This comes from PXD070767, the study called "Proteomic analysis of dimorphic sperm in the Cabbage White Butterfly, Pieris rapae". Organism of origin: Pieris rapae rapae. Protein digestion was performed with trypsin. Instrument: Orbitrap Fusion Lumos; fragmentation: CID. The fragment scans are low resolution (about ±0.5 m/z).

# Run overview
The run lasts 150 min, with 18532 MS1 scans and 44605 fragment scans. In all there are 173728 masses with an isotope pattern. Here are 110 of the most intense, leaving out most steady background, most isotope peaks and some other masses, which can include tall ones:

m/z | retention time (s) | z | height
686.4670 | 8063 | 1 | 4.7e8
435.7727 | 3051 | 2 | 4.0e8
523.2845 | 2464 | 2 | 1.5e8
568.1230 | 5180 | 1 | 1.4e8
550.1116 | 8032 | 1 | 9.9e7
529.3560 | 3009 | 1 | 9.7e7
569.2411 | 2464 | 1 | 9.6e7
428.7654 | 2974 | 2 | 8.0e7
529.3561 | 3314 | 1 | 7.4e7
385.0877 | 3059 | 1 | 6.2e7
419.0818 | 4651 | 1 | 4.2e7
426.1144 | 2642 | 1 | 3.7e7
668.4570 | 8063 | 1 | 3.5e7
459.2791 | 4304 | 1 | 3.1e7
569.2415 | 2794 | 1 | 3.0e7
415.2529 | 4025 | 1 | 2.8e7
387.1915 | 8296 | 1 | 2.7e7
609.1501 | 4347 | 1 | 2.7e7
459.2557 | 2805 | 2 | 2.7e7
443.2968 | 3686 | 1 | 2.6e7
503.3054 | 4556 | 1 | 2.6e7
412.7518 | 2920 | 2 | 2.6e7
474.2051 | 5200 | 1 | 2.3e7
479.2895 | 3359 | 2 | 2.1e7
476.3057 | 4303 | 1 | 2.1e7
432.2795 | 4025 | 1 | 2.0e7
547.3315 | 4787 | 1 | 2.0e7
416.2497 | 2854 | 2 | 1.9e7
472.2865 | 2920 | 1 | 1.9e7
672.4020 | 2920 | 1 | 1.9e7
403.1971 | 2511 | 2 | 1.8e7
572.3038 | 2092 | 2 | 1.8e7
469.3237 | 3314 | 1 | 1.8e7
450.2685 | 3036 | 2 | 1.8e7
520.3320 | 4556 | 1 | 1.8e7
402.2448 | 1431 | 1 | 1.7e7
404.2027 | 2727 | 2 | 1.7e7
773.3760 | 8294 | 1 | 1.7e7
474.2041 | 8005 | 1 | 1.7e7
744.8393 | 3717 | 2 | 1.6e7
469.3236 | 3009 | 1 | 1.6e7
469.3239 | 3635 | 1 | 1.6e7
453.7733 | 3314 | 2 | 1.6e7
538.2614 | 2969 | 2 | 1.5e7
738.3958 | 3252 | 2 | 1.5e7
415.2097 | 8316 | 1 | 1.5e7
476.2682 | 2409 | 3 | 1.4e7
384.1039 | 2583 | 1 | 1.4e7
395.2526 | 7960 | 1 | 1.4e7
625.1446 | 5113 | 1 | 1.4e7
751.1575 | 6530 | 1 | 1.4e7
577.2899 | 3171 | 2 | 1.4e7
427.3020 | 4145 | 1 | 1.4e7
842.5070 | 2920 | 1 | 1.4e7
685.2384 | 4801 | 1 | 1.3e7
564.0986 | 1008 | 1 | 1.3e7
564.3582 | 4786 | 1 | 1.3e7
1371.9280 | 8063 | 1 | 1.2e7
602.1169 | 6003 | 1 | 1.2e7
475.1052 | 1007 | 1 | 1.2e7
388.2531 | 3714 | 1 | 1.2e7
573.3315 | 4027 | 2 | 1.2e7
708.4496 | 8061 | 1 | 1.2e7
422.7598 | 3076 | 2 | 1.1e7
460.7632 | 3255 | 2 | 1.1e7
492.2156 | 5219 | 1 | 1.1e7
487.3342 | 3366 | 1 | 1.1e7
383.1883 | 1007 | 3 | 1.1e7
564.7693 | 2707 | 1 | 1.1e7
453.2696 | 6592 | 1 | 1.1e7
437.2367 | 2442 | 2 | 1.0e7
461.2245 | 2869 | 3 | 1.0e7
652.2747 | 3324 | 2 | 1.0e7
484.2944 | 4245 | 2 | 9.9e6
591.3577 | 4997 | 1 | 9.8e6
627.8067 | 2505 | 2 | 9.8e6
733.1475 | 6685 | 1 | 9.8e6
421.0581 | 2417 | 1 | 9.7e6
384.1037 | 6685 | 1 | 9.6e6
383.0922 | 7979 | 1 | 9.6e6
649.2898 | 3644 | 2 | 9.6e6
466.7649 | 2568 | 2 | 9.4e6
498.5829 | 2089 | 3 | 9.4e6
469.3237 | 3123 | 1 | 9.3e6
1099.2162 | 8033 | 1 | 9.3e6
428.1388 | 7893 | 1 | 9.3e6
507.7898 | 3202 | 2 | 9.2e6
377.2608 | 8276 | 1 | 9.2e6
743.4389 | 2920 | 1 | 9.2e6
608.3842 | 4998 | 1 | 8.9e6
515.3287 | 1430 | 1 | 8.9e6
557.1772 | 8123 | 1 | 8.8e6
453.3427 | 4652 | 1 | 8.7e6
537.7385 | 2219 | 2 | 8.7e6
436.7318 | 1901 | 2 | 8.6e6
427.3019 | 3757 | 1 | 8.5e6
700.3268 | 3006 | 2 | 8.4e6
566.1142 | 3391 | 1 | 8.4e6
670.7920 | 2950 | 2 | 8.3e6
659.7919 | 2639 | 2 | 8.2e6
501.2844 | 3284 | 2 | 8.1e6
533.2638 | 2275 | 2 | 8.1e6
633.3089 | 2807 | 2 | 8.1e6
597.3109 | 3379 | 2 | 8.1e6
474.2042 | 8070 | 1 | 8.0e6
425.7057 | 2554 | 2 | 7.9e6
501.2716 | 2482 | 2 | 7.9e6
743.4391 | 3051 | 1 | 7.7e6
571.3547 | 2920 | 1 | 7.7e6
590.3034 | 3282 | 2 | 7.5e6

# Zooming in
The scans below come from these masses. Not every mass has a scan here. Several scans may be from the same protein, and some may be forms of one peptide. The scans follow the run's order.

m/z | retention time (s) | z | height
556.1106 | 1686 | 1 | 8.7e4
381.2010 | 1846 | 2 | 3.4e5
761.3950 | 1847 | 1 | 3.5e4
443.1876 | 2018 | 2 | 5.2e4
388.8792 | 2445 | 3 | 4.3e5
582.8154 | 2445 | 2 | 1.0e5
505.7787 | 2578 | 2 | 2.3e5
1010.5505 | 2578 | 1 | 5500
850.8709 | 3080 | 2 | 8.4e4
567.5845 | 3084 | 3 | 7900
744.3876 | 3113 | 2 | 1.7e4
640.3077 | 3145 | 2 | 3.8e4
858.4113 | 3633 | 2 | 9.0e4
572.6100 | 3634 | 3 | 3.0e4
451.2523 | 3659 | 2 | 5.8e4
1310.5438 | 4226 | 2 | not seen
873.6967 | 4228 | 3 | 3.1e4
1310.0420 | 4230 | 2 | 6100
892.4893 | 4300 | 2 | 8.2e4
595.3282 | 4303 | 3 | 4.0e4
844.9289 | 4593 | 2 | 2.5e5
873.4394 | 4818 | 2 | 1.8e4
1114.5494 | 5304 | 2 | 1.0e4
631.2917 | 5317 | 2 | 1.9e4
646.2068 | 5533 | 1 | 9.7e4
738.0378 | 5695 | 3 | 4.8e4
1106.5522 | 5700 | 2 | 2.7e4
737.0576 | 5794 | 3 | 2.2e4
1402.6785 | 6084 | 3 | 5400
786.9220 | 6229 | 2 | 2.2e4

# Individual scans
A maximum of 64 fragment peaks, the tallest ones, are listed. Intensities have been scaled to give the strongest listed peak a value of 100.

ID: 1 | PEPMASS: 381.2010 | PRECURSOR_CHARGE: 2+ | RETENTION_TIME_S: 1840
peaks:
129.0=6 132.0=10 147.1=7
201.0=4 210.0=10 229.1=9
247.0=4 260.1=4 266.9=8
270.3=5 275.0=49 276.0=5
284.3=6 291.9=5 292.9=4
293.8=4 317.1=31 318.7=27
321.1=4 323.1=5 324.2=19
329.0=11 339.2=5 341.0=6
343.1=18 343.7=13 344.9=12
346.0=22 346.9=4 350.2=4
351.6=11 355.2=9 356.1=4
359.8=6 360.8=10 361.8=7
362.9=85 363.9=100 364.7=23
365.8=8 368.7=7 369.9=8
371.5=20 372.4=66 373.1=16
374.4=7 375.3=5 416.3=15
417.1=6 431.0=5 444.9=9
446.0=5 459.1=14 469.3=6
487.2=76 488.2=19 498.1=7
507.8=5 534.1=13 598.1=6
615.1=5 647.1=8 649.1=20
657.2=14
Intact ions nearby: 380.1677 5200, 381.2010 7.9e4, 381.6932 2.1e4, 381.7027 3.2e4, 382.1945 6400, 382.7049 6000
Interpreted peaks:
mz,ion
147.1,y1
260.1,y2
317.1,y3
416.3,y4
487.2,y5
324.2,y6++
275.0,b2
346.0,b3
469.3,y5-H2O
329.0,b3-NH3
598.1,b6-NH3
247.0,a2
372.4,precursor-H2O++
488.2,y5 isotope
Peptide matches:
* NC[Carbamidomethyl]AVGIK 0.99
Protein: fumarate hydratase (PIBRA_LOCUS1845, A0A9P0SYX4, Pieris brassicae)

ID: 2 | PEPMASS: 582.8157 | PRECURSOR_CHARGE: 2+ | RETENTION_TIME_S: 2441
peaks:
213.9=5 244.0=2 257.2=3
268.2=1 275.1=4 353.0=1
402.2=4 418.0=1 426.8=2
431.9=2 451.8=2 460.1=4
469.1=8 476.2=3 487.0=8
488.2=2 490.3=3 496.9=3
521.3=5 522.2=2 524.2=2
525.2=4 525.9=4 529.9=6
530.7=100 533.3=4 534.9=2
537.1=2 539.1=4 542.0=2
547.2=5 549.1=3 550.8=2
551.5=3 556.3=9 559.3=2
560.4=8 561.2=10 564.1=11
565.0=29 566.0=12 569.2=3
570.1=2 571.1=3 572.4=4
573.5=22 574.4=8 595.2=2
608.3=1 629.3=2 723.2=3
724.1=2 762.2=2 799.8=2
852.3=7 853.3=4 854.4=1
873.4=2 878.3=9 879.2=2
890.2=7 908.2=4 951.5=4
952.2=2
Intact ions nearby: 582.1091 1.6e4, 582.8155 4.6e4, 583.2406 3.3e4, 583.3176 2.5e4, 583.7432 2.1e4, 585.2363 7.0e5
Interpreted peaks:
mz,ion
275.1,y2
560.4,y5
723.2,y6
852.3,y7
951.5,y8
476.2,y8++
533.3,y9++
213.9,b2
890.2,b8
257.2,y2-H2O
573.5,precursor-H2O++
724.1,y6 isotope
853.3,y7 isotope
Peptide matches:
* VNVEYGLDKK 0.99
Protein: fumarate hydratase (PIBRA_LOCUS1845, A0A9P0SYX4, Pieris brassicae)

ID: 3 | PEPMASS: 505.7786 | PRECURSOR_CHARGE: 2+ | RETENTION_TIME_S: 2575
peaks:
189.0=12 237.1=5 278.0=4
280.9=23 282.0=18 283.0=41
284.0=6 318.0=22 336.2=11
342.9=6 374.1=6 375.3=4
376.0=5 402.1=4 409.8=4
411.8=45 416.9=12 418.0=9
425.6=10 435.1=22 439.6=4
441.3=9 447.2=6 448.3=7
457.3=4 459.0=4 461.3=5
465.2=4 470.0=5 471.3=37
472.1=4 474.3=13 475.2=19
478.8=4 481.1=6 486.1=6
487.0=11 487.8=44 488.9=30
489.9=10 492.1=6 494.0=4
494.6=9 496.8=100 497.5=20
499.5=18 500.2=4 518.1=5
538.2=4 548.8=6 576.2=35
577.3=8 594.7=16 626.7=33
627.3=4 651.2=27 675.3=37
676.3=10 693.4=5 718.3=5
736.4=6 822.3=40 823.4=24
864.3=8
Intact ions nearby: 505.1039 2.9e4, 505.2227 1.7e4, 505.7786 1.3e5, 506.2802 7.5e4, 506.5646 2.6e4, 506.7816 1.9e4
Interpreted peaks:
mz,ion
374.1,y3
475.2,y4
576.2,y5
675.3,y6
822.3,y7
411.8,y7++
189.0,b2
336.2,b3
435.1,b4
736.4,b7
864.3,b8
318.0,b3-H2O
518.1,b5-H2O
718.3,b7-H2O
496.8,precursor-H2O++
577.3,y5 isotope
676.3,y6 isotope
823.4,y7 isotope
Peptide matches:
* STFVTTVQK 0.99
Protein: Malate dehydrogenase (PIBRA_LOCUS6129, A0A9P0TF97, Pieris brassicae)

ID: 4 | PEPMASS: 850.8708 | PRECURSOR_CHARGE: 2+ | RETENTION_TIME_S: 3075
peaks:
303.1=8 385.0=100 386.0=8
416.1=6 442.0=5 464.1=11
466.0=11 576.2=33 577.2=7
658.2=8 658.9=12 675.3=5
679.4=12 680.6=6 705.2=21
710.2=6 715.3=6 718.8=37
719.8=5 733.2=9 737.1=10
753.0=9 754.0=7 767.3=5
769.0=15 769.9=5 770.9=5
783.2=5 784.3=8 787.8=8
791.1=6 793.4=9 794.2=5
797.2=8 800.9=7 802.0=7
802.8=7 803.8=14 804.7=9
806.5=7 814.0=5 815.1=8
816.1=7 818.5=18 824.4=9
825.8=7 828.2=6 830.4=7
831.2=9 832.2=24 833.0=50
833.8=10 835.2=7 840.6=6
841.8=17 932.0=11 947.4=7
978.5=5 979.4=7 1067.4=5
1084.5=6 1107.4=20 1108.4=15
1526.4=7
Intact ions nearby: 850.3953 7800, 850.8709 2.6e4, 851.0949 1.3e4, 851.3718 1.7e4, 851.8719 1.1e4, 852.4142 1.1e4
Interpreted peaks:
mz,ion
303.1,y2
416.1,y3
576.2,y4
705.2,y5
818.5,y6
947.4,y7
1107.4,y8
675.3,y10++
718.8,y11++
466.0,b4
1526.4,b12
737.1,b6-NH3
978.5,b8-H2O
979.4,b8-NH3
841.8,precursor-H2O++
1108.4,y8 isotope
Peptide matches:
* TYSNQC[Carbamidomethyl]ELEC[Carbamidomethyl]IQR 0.95
Protein: Kazal-like domain-containing protein (PIBRA_LOCUS6607, A0A9P0TH97, Pieris brassicae)

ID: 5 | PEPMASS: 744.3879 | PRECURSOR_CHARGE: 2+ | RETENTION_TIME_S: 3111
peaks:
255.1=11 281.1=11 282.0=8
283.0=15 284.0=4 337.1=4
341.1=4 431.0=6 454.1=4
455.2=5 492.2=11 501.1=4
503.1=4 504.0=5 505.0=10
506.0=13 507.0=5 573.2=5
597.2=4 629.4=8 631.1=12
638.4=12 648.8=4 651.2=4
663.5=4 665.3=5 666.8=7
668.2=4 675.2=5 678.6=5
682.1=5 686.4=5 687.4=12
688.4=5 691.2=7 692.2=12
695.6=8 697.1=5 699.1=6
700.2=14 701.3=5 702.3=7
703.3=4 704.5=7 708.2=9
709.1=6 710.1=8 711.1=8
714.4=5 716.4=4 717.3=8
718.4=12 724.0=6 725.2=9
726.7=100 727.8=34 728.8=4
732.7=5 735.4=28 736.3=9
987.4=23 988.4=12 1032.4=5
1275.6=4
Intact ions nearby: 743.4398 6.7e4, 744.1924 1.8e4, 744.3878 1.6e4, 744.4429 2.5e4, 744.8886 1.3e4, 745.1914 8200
Interpreted peaks:
mz,ion
492.2,y5
704.5,y7
987.4,y10
1275.6,y13
638.4,y13++
501.1,b5
686.4,y7-H2O
687.4,y7-NH3
735.4,precursor-H2O++
688.4,y7-NH3 isotope
988.4,y10 isotope
Peptide matches:
* VLNSSPDALVGSSNK 0.30
Protein: Ancestral coatomer element 1 Sec16/Sec31 domain-containing protein (PIBRA_LOCUS6536, A0A9P0TCW8, Pieris brassicae), if the peptide is right

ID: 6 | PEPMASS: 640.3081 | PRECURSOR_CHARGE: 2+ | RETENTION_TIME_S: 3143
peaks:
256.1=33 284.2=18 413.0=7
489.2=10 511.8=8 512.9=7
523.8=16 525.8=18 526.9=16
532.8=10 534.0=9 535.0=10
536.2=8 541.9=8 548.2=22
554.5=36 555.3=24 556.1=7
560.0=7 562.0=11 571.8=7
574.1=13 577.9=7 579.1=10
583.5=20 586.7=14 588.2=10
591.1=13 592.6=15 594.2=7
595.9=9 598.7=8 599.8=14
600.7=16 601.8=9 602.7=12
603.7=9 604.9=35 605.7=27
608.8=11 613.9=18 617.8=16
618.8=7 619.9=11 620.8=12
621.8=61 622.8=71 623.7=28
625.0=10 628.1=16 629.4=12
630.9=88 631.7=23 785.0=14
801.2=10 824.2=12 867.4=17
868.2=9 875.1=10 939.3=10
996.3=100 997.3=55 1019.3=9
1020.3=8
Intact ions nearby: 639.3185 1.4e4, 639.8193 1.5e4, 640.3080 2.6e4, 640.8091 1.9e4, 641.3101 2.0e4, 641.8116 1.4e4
Interpreted peaks:
mz,ion
824.2,y7
413.0,y7++
939.3,y8
996.3,y9
284.2,b2
801.2,b7
1019.3,b9
256.1,a2
630.9,precursor-H2O++
997.3,y9 isotope
Peptide matches:
* [Carbamidomethyl]-LIGDGC[Carbamidomethyl]QAFNK 0.65
Protein: fumarate hydratase (PIBRA_LOCUS1845, A0A9P0SYX4, Pieris brassicae), if the peptide is right

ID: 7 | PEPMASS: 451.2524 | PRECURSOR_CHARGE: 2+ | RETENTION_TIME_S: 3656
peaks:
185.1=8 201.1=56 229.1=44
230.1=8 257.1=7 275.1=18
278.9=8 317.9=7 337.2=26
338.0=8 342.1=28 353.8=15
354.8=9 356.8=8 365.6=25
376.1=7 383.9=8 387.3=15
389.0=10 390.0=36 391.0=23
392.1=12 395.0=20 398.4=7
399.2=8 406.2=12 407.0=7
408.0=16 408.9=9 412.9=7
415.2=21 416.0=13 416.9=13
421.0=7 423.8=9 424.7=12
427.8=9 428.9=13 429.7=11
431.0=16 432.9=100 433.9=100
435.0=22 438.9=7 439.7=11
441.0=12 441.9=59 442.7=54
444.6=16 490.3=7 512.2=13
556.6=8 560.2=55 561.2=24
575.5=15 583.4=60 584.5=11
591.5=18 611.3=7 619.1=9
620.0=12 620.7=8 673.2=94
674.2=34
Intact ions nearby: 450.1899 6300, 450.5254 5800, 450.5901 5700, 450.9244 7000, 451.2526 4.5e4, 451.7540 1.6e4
Interpreted peaks:
mz,ion
275.1,y2
390.0,y3
560.2,y5
673.2,y6
337.2,y6++
229.1,b2
342.1,b3
399.2,b4
512.2,b5
257.1,y2-H2O
201.1,a2
441.9,precursor-H2O++
561.2,y5 isotope
674.2,y6 isotope
Peptide matches:
* DILGIDQK 0.95
Protein: 6-phosphogluconate dehydrogenase, decarboxylating (PIBRA_LOCUS14327, A0A9P0U3U3, Pieris brassicae)

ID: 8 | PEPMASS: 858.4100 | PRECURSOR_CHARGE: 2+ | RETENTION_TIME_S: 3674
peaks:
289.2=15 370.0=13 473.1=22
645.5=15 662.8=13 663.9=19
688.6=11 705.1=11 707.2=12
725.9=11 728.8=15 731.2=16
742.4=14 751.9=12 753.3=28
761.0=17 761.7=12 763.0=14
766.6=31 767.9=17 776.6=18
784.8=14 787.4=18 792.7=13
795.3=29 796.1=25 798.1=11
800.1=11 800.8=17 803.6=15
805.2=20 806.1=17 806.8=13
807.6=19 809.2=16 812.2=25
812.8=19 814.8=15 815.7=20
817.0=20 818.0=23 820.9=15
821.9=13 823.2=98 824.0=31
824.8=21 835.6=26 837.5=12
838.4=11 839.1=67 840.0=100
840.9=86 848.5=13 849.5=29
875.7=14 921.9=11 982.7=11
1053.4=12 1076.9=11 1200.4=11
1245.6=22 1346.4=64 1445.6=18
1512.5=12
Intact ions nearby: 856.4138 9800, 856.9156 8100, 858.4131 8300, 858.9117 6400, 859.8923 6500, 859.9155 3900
Interpreted peaks:
mz,ion
289.2,y2
473.1,y4
1245.6,y10
1346.4,y11
370.0,b4
1512.5,y13-H2O
1053.4,b9-H2O
849.5,precursor-H2O++
Peptide matches:
* NAAITNC[Carbamidomethyl]YYTAAINR 0.90
Protein: Beta-ureidopropionase (PIBRA_LOCUS4088, A0A9P0X736, Pieris brassicae)

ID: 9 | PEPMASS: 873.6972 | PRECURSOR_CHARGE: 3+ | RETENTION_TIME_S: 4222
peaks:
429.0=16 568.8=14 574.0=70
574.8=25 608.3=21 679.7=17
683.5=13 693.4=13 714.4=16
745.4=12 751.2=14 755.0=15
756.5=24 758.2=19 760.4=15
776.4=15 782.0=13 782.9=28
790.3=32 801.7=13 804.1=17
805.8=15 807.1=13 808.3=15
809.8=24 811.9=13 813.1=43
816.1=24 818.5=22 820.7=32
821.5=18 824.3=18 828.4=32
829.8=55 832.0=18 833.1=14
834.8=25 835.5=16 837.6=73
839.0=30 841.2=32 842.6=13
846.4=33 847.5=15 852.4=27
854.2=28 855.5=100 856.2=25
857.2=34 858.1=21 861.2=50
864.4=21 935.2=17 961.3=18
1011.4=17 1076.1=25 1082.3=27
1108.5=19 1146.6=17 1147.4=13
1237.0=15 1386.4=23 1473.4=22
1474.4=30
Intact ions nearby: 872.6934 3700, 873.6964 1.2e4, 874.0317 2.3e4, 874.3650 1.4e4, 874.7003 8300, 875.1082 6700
Interpreted peaks:
mz,ion
790.3,y8
1146.6,y11
574.0,y11++
756.5,y14++
829.8,y15++
1076.1,y19++
961.3,b8
1108.5,b9
1386.4,b11
835.5,b14++
1147.4,y11 isotope
Peptide matches:
* EEPIC[Carbamidomethyl]AC[Carbamidomethyl]TFDYSPVC[Carbamidomethyl]GTDGQGQK 0.90
Protein: Kazal-like domain-containing protein (PIBRA_LOCUS6607, A0A9P0TH97, Pieris brassicae)

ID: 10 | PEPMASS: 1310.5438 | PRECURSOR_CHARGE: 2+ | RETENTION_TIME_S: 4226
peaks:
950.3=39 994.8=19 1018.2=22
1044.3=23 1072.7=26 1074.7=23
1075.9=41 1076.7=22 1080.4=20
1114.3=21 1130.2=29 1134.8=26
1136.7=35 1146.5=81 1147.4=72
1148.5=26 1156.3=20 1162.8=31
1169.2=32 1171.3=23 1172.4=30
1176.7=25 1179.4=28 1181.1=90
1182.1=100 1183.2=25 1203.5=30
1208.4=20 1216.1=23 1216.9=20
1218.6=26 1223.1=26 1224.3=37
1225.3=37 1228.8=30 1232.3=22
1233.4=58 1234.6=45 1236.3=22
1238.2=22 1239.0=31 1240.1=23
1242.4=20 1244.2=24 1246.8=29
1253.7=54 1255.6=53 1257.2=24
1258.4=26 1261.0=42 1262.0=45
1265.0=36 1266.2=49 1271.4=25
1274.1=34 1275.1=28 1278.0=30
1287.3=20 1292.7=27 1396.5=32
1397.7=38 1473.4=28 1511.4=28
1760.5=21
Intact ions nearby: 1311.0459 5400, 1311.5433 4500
Interpreted peaks:
mz,ion
950.3,y9
1146.5,y11
1233.4,y12
1396.5,y13
1511.4,y14
1075.9,y19++
1181.1,y21++
1473.4,b12
1080.4,a9
1147.4,y11 isotope
1234.6,y12 isotope
Peptide matches:
* EEPIC[Carbamidomethyl]AC[Carbamidomethyl]TFDYSPVC[Carbamidomethyl]GTDGQGQK via the M+1 peak 0.90
Protein: Kazal-like domain-containing protein (PIBRA_LOCUS6607, A0A9P0TH97, Pieris brassicae)

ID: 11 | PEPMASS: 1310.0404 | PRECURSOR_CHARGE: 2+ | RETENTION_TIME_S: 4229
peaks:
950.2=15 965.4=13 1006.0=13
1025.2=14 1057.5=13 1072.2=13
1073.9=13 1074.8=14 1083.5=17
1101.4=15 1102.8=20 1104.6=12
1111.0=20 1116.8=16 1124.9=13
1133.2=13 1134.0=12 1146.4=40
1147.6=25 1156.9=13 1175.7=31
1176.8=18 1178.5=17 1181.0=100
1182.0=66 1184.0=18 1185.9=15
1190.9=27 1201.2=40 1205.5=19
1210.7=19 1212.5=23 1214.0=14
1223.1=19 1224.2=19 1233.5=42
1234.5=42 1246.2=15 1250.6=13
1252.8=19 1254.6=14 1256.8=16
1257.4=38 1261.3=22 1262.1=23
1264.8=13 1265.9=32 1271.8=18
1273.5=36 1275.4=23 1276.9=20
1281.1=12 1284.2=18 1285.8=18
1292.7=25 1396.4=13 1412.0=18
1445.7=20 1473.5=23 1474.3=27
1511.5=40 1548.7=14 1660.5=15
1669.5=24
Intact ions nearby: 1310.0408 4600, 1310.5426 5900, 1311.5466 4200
Interpreted peaks:
mz,ion
950.2,y9
1146.4,y11
1233.5,y12
1396.4,y13
1511.5,y14
1181.0,y21++
1473.5,b12
1669.5,b14
1205.5,b10-H2O
1147.6,y11 isotope
Peptide matches:
* EEPIC[Carbamidomethyl]AC[Carbamidomethyl]TFDYSPVC[Carbamidomethyl]GTDGQGQK 0.90
Protein: Kazal-like domain-containing protein (PIBRA_LOCUS6607, A0A9P0TH97, Pieris brassicae)

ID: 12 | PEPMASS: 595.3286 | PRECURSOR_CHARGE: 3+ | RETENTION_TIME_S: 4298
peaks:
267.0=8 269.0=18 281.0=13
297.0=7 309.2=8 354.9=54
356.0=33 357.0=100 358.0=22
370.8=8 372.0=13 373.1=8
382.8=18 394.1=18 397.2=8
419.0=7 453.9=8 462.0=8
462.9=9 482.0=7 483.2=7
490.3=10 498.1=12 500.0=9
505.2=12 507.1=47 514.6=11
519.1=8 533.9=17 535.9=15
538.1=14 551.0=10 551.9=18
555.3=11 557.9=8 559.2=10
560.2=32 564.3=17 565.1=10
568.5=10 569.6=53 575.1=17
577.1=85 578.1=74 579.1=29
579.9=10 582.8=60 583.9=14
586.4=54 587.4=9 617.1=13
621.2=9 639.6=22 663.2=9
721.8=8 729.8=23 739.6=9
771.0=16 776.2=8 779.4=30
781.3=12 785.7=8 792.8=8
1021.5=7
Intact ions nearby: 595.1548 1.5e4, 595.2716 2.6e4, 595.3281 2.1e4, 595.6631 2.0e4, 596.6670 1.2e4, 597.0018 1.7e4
Interpreted peaks:
mz,ion
394.1,y3
507.1,y4
453.9,y8++
729.8,y14++
779.4,y15++
382.8,b8++
582.8,b12++
639.6,b13++
776.2,b15++
490.3,b10++ or y4-NH3
Peptide matches:
* ILVVGNPANTNALIC[Carbamidomethyl]SK 0.90
Protein: Malate dehydrogenase (PIBRA_LOCUS6129, A0A9P0TF97, Pieris brassicae)

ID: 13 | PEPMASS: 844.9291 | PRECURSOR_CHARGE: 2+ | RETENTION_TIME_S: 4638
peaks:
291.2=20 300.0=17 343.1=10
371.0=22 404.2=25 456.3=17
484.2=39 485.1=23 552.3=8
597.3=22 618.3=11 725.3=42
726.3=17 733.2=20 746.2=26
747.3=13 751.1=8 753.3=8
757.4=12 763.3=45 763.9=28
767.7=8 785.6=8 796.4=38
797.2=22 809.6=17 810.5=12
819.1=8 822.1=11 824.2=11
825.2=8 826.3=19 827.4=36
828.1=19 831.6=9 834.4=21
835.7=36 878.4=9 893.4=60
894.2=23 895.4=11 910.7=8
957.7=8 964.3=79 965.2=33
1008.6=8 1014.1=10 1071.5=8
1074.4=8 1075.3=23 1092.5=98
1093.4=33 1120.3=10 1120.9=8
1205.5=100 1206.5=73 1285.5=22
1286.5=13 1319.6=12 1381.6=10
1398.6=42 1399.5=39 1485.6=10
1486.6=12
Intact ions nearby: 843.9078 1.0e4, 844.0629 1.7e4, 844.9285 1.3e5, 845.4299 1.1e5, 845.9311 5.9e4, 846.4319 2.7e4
Interpreted peaks:
mz,ion
291.2,y3
404.2,y4
618.3,y6
733.2,y7
893.4,y8
964.3,y9
1092.5,y10
1205.5,y11
300.0,b3
371.0,b4
484.2,b5
597.3,b6
725.3,b7
796.4,b8
1071.5,b10
1285.5,b12
1398.6,b13
1485.6,b14
1074.4,y10-H2O
1486.6,y14-H2O
1381.6,b13-NH3
343.1,a4
456.3,a5
835.7,precursor-H2O++
726.3,b7 isotope
797.2,b8 isotope
894.2,y8 isotope
965.2,y9 isotope
1093.4,y10 isotope
1206.5,y11 isotope
1286.5,b12 isotope
1399.5,b13 isotope
Peptide matches:
* LADAIIQAC[Carbamidomethyl]DDVISGK 0.99
Protein: fumarate hydratase (PIBRA_LOCUS1845, A0A9P0SYX4, Pieris brassicae)

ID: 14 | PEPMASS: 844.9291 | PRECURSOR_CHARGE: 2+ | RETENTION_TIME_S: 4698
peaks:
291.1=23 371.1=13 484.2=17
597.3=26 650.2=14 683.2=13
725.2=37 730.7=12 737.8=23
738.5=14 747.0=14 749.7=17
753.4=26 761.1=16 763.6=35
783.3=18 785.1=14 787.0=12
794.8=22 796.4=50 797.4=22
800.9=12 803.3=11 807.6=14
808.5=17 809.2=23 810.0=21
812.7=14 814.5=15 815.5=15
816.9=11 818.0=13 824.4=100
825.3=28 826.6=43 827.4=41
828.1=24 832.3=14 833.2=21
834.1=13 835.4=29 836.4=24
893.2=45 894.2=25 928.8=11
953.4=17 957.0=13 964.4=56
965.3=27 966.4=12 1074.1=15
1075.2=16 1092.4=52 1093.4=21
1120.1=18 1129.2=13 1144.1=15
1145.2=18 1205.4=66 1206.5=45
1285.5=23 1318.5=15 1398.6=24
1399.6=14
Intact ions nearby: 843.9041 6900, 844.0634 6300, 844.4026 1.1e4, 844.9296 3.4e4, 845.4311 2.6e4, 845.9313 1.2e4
The same precursor as scan 13. Shared peaks include that scan's b8, b12, b13, y3, y8, y9, y10 and y11.
Interpreted peaks:
mz,ion
291.1,y3
893.2,y8
964.4,y9
1092.4,y10
1205.4,y11
1318.5,y12
371.1,b4
484.2,b5
597.3,b6
725.2,b7
796.4,b8
1285.5,b12
1398.6,b13
797.4,b8 isotope
894.2,y8 isotope
965.3,y9 isotope
1093.4,y10 isotope
1206.5,y11 isotope
1399.6,b13 isotope
Peptide matches:
* LADAIIQAC[Carbamidomethyl]DDVISGK 0.99
Protein: fumarate hydratase (PIBRA_LOCUS1845, A0A9P0SYX4, Pieris brassicae)

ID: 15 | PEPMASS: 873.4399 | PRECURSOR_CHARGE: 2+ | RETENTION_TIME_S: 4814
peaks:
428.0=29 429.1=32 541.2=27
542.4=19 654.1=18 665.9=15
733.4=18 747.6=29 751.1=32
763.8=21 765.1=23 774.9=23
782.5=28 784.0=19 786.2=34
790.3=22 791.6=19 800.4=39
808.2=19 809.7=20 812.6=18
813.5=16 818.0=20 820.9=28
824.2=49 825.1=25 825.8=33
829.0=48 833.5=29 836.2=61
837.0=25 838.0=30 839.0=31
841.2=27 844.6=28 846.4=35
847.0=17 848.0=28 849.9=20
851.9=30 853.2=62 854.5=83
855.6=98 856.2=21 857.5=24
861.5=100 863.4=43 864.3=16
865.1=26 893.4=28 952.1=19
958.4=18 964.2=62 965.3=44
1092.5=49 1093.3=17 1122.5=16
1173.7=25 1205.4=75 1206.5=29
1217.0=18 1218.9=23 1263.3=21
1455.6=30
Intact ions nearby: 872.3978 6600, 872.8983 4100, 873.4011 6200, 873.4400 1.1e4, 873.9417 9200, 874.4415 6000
Interpreted peaks:
mz,ion
893.4,y8
964.2,y9
1092.5,y10
1205.4,y11
428.0,b4
541.2,b5
654.1,b6
853.2,b8
1455.6,b13
965.3,y9 isotope
1206.5,y11 isotope
Peptide matches:
* [Carbamidomethyl]-LADAIIQAC[Carbamidomethyl]DDVISGK 0.30
Protein: fumarate hydratase (PIBRA_LOCUS1845, A0A9P0SYX4, Pieris brassicae), if the peptide is right

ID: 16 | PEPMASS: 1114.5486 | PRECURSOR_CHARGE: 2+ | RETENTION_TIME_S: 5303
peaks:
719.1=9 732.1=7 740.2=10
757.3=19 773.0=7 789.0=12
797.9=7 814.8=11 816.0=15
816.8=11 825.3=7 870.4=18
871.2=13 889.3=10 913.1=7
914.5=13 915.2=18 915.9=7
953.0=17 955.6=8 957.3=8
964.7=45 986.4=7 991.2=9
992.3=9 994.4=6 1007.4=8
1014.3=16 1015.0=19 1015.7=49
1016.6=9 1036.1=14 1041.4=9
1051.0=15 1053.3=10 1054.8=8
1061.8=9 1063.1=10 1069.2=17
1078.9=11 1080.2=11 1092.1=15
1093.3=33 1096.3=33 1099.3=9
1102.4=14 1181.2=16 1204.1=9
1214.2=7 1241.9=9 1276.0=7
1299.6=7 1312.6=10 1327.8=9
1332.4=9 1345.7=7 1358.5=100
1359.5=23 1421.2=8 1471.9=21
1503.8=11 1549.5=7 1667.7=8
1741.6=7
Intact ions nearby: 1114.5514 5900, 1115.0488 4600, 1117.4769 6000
Interpreted peaks:
mz,ion
889.3,y9
1358.5,y13
757.3,b7
870.4,b8
1096.3,b10
1667.7,b16
871.2,b8 isotope
1359.5,y13 isotope
Peptide matches:
* C[Carbamidomethyl]GLAELLLPENEPGSSIM[Oxidation]PGK 0.85
Protein: fumarate hydratase (PIBRA_LOCUS1845, A0A9P0SYX4, Pieris brassicae)

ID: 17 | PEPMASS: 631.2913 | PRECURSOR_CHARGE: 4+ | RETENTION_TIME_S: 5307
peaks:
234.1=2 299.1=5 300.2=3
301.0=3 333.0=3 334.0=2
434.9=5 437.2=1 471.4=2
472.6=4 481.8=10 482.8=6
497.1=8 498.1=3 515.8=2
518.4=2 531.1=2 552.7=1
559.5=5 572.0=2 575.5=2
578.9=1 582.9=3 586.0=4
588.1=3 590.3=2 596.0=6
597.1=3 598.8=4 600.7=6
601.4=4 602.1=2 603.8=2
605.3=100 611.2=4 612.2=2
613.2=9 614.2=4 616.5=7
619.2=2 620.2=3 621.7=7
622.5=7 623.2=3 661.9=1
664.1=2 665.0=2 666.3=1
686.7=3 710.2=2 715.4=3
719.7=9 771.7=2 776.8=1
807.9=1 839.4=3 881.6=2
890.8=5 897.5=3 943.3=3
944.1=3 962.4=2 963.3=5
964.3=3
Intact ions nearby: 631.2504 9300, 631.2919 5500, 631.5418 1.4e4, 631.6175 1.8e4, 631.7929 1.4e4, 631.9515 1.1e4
Interpreted peaks: no ion series assigned
Peptide matches: unassigned

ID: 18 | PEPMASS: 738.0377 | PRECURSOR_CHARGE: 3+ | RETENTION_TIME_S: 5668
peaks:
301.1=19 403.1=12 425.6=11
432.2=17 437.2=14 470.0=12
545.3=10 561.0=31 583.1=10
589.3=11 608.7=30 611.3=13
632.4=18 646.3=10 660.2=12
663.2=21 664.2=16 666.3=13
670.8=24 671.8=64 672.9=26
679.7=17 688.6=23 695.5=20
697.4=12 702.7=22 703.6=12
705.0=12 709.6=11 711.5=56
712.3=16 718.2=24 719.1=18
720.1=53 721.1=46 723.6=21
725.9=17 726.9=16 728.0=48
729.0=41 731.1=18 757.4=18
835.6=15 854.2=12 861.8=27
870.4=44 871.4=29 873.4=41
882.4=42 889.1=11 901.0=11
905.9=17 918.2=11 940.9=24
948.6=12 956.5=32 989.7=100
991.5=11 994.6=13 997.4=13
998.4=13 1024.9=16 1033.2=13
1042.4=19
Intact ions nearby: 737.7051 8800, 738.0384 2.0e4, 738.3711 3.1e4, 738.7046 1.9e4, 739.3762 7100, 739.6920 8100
Compared with scan 16, the neutral mass is about 15.99 Da lighter. Shared peaks include scan 16's b7 and b8. Moved by the same mass: that scan's y9 to 873.4.
Interpreted peaks:
mz,ion
301.1,y3
432.2,y4
545.3,y5
632.4,y6
873.4,y9
671.8,y13++
905.9,y17++
998.4,y19++
757.4,b7
870.4,b8
956.5,b18++
871.4,b8 isotope
Peptide matches:
* C[Carbamidomethyl]GLAELLLPENEPGSSIMPGK 0.99
Protein: fumarate hydratase (PIBRA_LOCUS1845, A0A9P0SYX4, Pieris brassicae)

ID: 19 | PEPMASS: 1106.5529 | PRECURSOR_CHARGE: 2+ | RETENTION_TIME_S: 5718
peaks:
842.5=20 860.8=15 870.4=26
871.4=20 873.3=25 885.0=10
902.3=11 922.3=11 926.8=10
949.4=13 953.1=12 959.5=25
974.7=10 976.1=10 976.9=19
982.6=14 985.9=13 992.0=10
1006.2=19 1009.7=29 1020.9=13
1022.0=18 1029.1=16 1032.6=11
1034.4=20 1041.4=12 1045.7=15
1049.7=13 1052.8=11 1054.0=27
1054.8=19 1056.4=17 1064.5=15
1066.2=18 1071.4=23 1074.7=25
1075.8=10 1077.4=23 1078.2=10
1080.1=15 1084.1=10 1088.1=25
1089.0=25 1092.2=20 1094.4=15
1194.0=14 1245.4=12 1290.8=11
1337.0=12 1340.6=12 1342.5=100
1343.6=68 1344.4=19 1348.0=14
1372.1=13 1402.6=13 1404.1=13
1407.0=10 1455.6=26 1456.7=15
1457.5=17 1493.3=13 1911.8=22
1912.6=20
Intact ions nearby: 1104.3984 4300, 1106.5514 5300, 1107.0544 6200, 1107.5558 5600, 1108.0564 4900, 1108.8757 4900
Compared with scan 16, the neutral mass is about 15.99 Da lighter. The peaks in common include that scan's b8. Shifted by that mass: that scan's y9 to 873.3, y13 to 1342.5.
Interpreted peaks:
mz,ion
873.3,y9
1245.4,y12
1342.5,y13
1455.6,y14
870.4,b8
1911.8,b18
949.4,b9-H2O
1343.6,y13 isotope
1456.7,y14 isotope
1912.6,b18 isotope
Peptide matches:
* C[Carbamidomethyl]GLAELLLPENEPGSSIMPGK 0.90
Protein: fumarate hydratase (PIBRA_LOCUS1845, A0A9P0SYX4, Pieris brassicae)

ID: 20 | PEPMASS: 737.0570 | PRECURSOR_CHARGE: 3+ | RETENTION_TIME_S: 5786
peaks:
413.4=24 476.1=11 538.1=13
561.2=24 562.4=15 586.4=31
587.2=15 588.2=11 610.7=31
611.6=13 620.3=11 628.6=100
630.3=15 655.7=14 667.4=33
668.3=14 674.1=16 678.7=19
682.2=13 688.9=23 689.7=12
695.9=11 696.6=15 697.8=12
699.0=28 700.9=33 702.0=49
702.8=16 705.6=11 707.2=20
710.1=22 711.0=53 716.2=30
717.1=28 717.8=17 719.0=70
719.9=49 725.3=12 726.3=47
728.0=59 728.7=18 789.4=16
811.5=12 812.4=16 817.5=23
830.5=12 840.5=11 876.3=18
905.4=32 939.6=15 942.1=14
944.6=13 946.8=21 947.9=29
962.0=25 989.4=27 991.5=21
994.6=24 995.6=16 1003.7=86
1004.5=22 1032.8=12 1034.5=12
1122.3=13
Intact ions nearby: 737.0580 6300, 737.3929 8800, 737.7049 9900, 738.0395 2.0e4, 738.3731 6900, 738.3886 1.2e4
Interpreted peaks:
mz,ion
789.4,y8
876.3,y9
989.4,y10
830.5,y16++
561.2,b10++
610.7,b11++
667.4,b12++
711.0,b13++
840.5,b16++
1003.7,b19++
702.0,b13-H2O++
994.6,b19-H2O++ or a9
Peptide matches:
* HADILWNTAVVISDSGNVIGK 0.95
Protein: Beta-ureidopropionase (PIBRA_LOCUS4088, A0A9P0X736, Pieris brassicae)

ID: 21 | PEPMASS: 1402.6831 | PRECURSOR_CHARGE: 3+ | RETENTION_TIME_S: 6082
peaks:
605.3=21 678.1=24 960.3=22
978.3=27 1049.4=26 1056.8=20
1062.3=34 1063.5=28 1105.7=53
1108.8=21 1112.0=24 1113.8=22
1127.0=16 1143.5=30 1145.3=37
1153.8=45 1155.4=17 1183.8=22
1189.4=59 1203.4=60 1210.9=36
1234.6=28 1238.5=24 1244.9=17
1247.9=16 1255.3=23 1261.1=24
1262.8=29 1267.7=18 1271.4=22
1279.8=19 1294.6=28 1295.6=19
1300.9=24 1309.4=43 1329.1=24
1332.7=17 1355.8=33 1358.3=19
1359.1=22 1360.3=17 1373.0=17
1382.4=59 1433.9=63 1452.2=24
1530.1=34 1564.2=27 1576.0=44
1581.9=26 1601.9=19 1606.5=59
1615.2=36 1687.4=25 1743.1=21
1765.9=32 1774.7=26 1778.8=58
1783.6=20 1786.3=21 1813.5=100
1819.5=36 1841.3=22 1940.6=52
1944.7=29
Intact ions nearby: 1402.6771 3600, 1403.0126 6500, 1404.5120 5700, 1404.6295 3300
Interpreted peaks:
mz,ion
1113.8,y10
1153.8,y20++
1189.4,y21++
1062.3,b9
1112.0,b20++
1382.4,b24++
Peptide matches:
* TKPSQEIYDPSYFGTNAILPFEYTTLDSNAYPYVTAK via the M+1 peak 0.60
Protein: Uncharacterized protein (A0A220K8P3, Pieris rapae), if the peptide is right

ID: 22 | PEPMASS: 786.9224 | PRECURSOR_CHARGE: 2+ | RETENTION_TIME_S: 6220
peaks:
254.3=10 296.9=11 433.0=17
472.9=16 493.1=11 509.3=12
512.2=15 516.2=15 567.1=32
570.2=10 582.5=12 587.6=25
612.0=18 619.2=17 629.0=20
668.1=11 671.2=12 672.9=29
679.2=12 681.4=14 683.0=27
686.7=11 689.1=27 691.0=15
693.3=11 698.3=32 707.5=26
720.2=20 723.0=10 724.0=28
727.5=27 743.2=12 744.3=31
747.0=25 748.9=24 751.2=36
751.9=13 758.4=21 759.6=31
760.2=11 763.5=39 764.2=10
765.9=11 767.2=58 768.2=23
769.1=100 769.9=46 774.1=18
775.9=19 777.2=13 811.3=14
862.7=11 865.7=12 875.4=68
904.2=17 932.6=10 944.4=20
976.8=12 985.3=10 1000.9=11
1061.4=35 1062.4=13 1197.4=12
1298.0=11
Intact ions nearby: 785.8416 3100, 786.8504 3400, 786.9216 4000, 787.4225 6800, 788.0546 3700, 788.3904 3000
Interpreted peaks:
mz,ion
516.2,y4
744.3,y6
875.4,y7
1061.4,y9
512.2,b5
698.3,b7
944.4,b9
811.3,b8-H2O
1062.4,y9 isotope
Peptide matches:
* DGLLISVMDLNLNR 0.90
Protein: Beta-ureidopropionase (PIBRA_LOCUS4088, A0A9P0X736, Pieris brassicae)

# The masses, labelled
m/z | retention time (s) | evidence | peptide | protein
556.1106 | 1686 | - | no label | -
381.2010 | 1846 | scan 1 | NC[Carbamidomethyl]AVGIK | fumarate hydratase (A0A9P0SYX4)
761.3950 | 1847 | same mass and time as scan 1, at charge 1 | NC[Carbamidomethyl]AVGIK | fumarate hydratase (A0A9P0SYX4)
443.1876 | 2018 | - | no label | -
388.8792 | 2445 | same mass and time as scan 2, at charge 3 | VNVEYGLDKK | fumarate hydratase (A0A9P0SYX4)
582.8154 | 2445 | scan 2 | VNVEYGLDKK | fumarate hydratase (A0A9P0SYX4)
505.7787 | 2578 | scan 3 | STFVTTVQK | Malate dehydrogenase (A0A9P0TF97)
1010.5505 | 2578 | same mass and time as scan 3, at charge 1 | STFVTTVQK | Malate dehydrogenase (A0A9P0TF97)
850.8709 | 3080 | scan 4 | TYSNQC[Carbamidomethyl]ELEC[Carbamidomethyl]IQR | Kazal-like domain-containing protein (A0A9P0TH97)
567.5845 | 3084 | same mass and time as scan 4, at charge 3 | TYSNQC[Carbamidomethyl]ELEC[Carbamidomethyl]IQR | Kazal-like domain-containing protein (A0A9P0TH97)
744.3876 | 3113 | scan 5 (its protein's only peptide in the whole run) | VLNSSPDALVGSSNK (only a guess) | Ancestral coatomer element 1 Sec16/Sec31 domain-containing protein (A0A9P0TCW8), if the peptide is right (rests on one peptide)
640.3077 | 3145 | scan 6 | [Carbamidomethyl]-LIGDGC[Carbamidomethyl]QAFNK (uncertain) | fumarate hydratase (A0A9P0SYX4), if the peptide is right
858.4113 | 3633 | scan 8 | NAAITNC[Carbamidomethyl]YYTAAINR | Beta-ureidopropionase (A0A9P0X736)
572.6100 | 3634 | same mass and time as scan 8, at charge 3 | NAAITNC[Carbamidomethyl]YYTAAINR | Beta-ureidopropionase (A0A9P0X736)
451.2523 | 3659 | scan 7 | DILGIDQK | 6-phosphogluconate dehydrogenase, decarboxylating (A0A9P0U3U3)
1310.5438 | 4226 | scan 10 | EEPIC[Carbamidomethyl]AC[Carbamidomethyl]TFDYSPVC[Carbamidomethyl]GTDGQGQK via the M+1 peak | Kazal-like domain-containing protein (A0A9P0TH97)
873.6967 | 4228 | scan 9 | EEPIC[Carbamidomethyl]AC[Carbamidomethyl]TFDYSPVC[Carbamidomethyl]GTDGQGQK | Kazal-like domain-containing protein (A0A9P0TH97)
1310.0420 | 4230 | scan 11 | EEPIC[Carbamidomethyl]AC[Carbamidomethyl]TFDYSPVC[Carbamidomethyl]GTDGQGQK | Kazal-like domain-containing protein (A0A9P0TH97)
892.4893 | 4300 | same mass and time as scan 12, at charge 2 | ILVVGNPANTNALIC[Carbamidomethyl]SK | Malate dehydrogenase (A0A9P0TF97)
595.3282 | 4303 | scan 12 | ILVVGNPANTNALIC[Carbamidomethyl]SK | Malate dehydrogenase (A0A9P0TF97)
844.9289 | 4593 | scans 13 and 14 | LADAIIQAC[Carbamidomethyl]DDVISGK | fumarate hydratase (A0A9P0SYX4)
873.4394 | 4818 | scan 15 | [Carbamidomethyl]-LADAIIQAC[Carbamidomethyl]DDVISGK (only a guess) | fumarate hydratase (A0A9P0SYX4), if the peptide is right
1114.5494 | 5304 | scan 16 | C[Carbamidomethyl]GLAELLLPENEPGSSIM[Oxidation]PGK | fumarate hydratase (A0A9P0SYX4)
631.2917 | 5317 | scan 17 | no label | -
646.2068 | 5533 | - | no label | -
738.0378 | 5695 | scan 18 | C[Carbamidomethyl]GLAELLLPENEPGSSIMPGK | fumarate hydratase (A0A9P0SYX4)
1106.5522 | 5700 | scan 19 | C[Carbamidomethyl]GLAELLLPENEPGSSIMPGK | fumarate hydratase (A0A9P0SYX4)
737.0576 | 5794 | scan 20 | HADILWNTAVVISDSGNVIGK | Beta-ureidopropionase (A0A9P0X736)
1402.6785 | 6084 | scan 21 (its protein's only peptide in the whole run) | TKPSQEIYDPSYFGTNAILPFEYTTLDSNAYPYVTAK via the M+1 peak (uncertain) | Uncharacterized protein (A0A220K8P3), if the peptide is right (rests on one peptide)
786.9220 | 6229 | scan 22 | DGLLISVMDLNLNR | Beta-ureidopropionase (A0A9P0X736)

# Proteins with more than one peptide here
- Scans 1, 2, 13, 14, 16, 18 and 19: 4 peptides of fumarate hydratase (PIBRA_LOCUS1845, A0A9P0SYX4, Pieris brassicae). These scans cover residues 72-97, 319-339 and 401-407 of its 478 residues. Scans 6 and 15 may belong here too.
- Scans 3 and 12: 2 peptides of Malate dehydrogenase (PIBRA_LOCUS6129, A0A9P0TF97, Pieris brassicae). These scans cover residues 126-142 and 221-229 of its 330 residues.
- Scans 4, 9, 10 and 11: 2 peptides of Kazal-like domain-containing protein (PIBRA_LOCUS6607, A0A9P0TH97, Pieris brassicae). These scans cover residues 120-155 of its 277 residues.
- Scans 8, 20 and 22: 3 peptides of Beta-ureidopropionase (PIBRA_LOCUS4088, A0A9P0X736, Pieris brassicae). These scans cover residues 173-193, 276-290 and 337-350 of its 394 residues.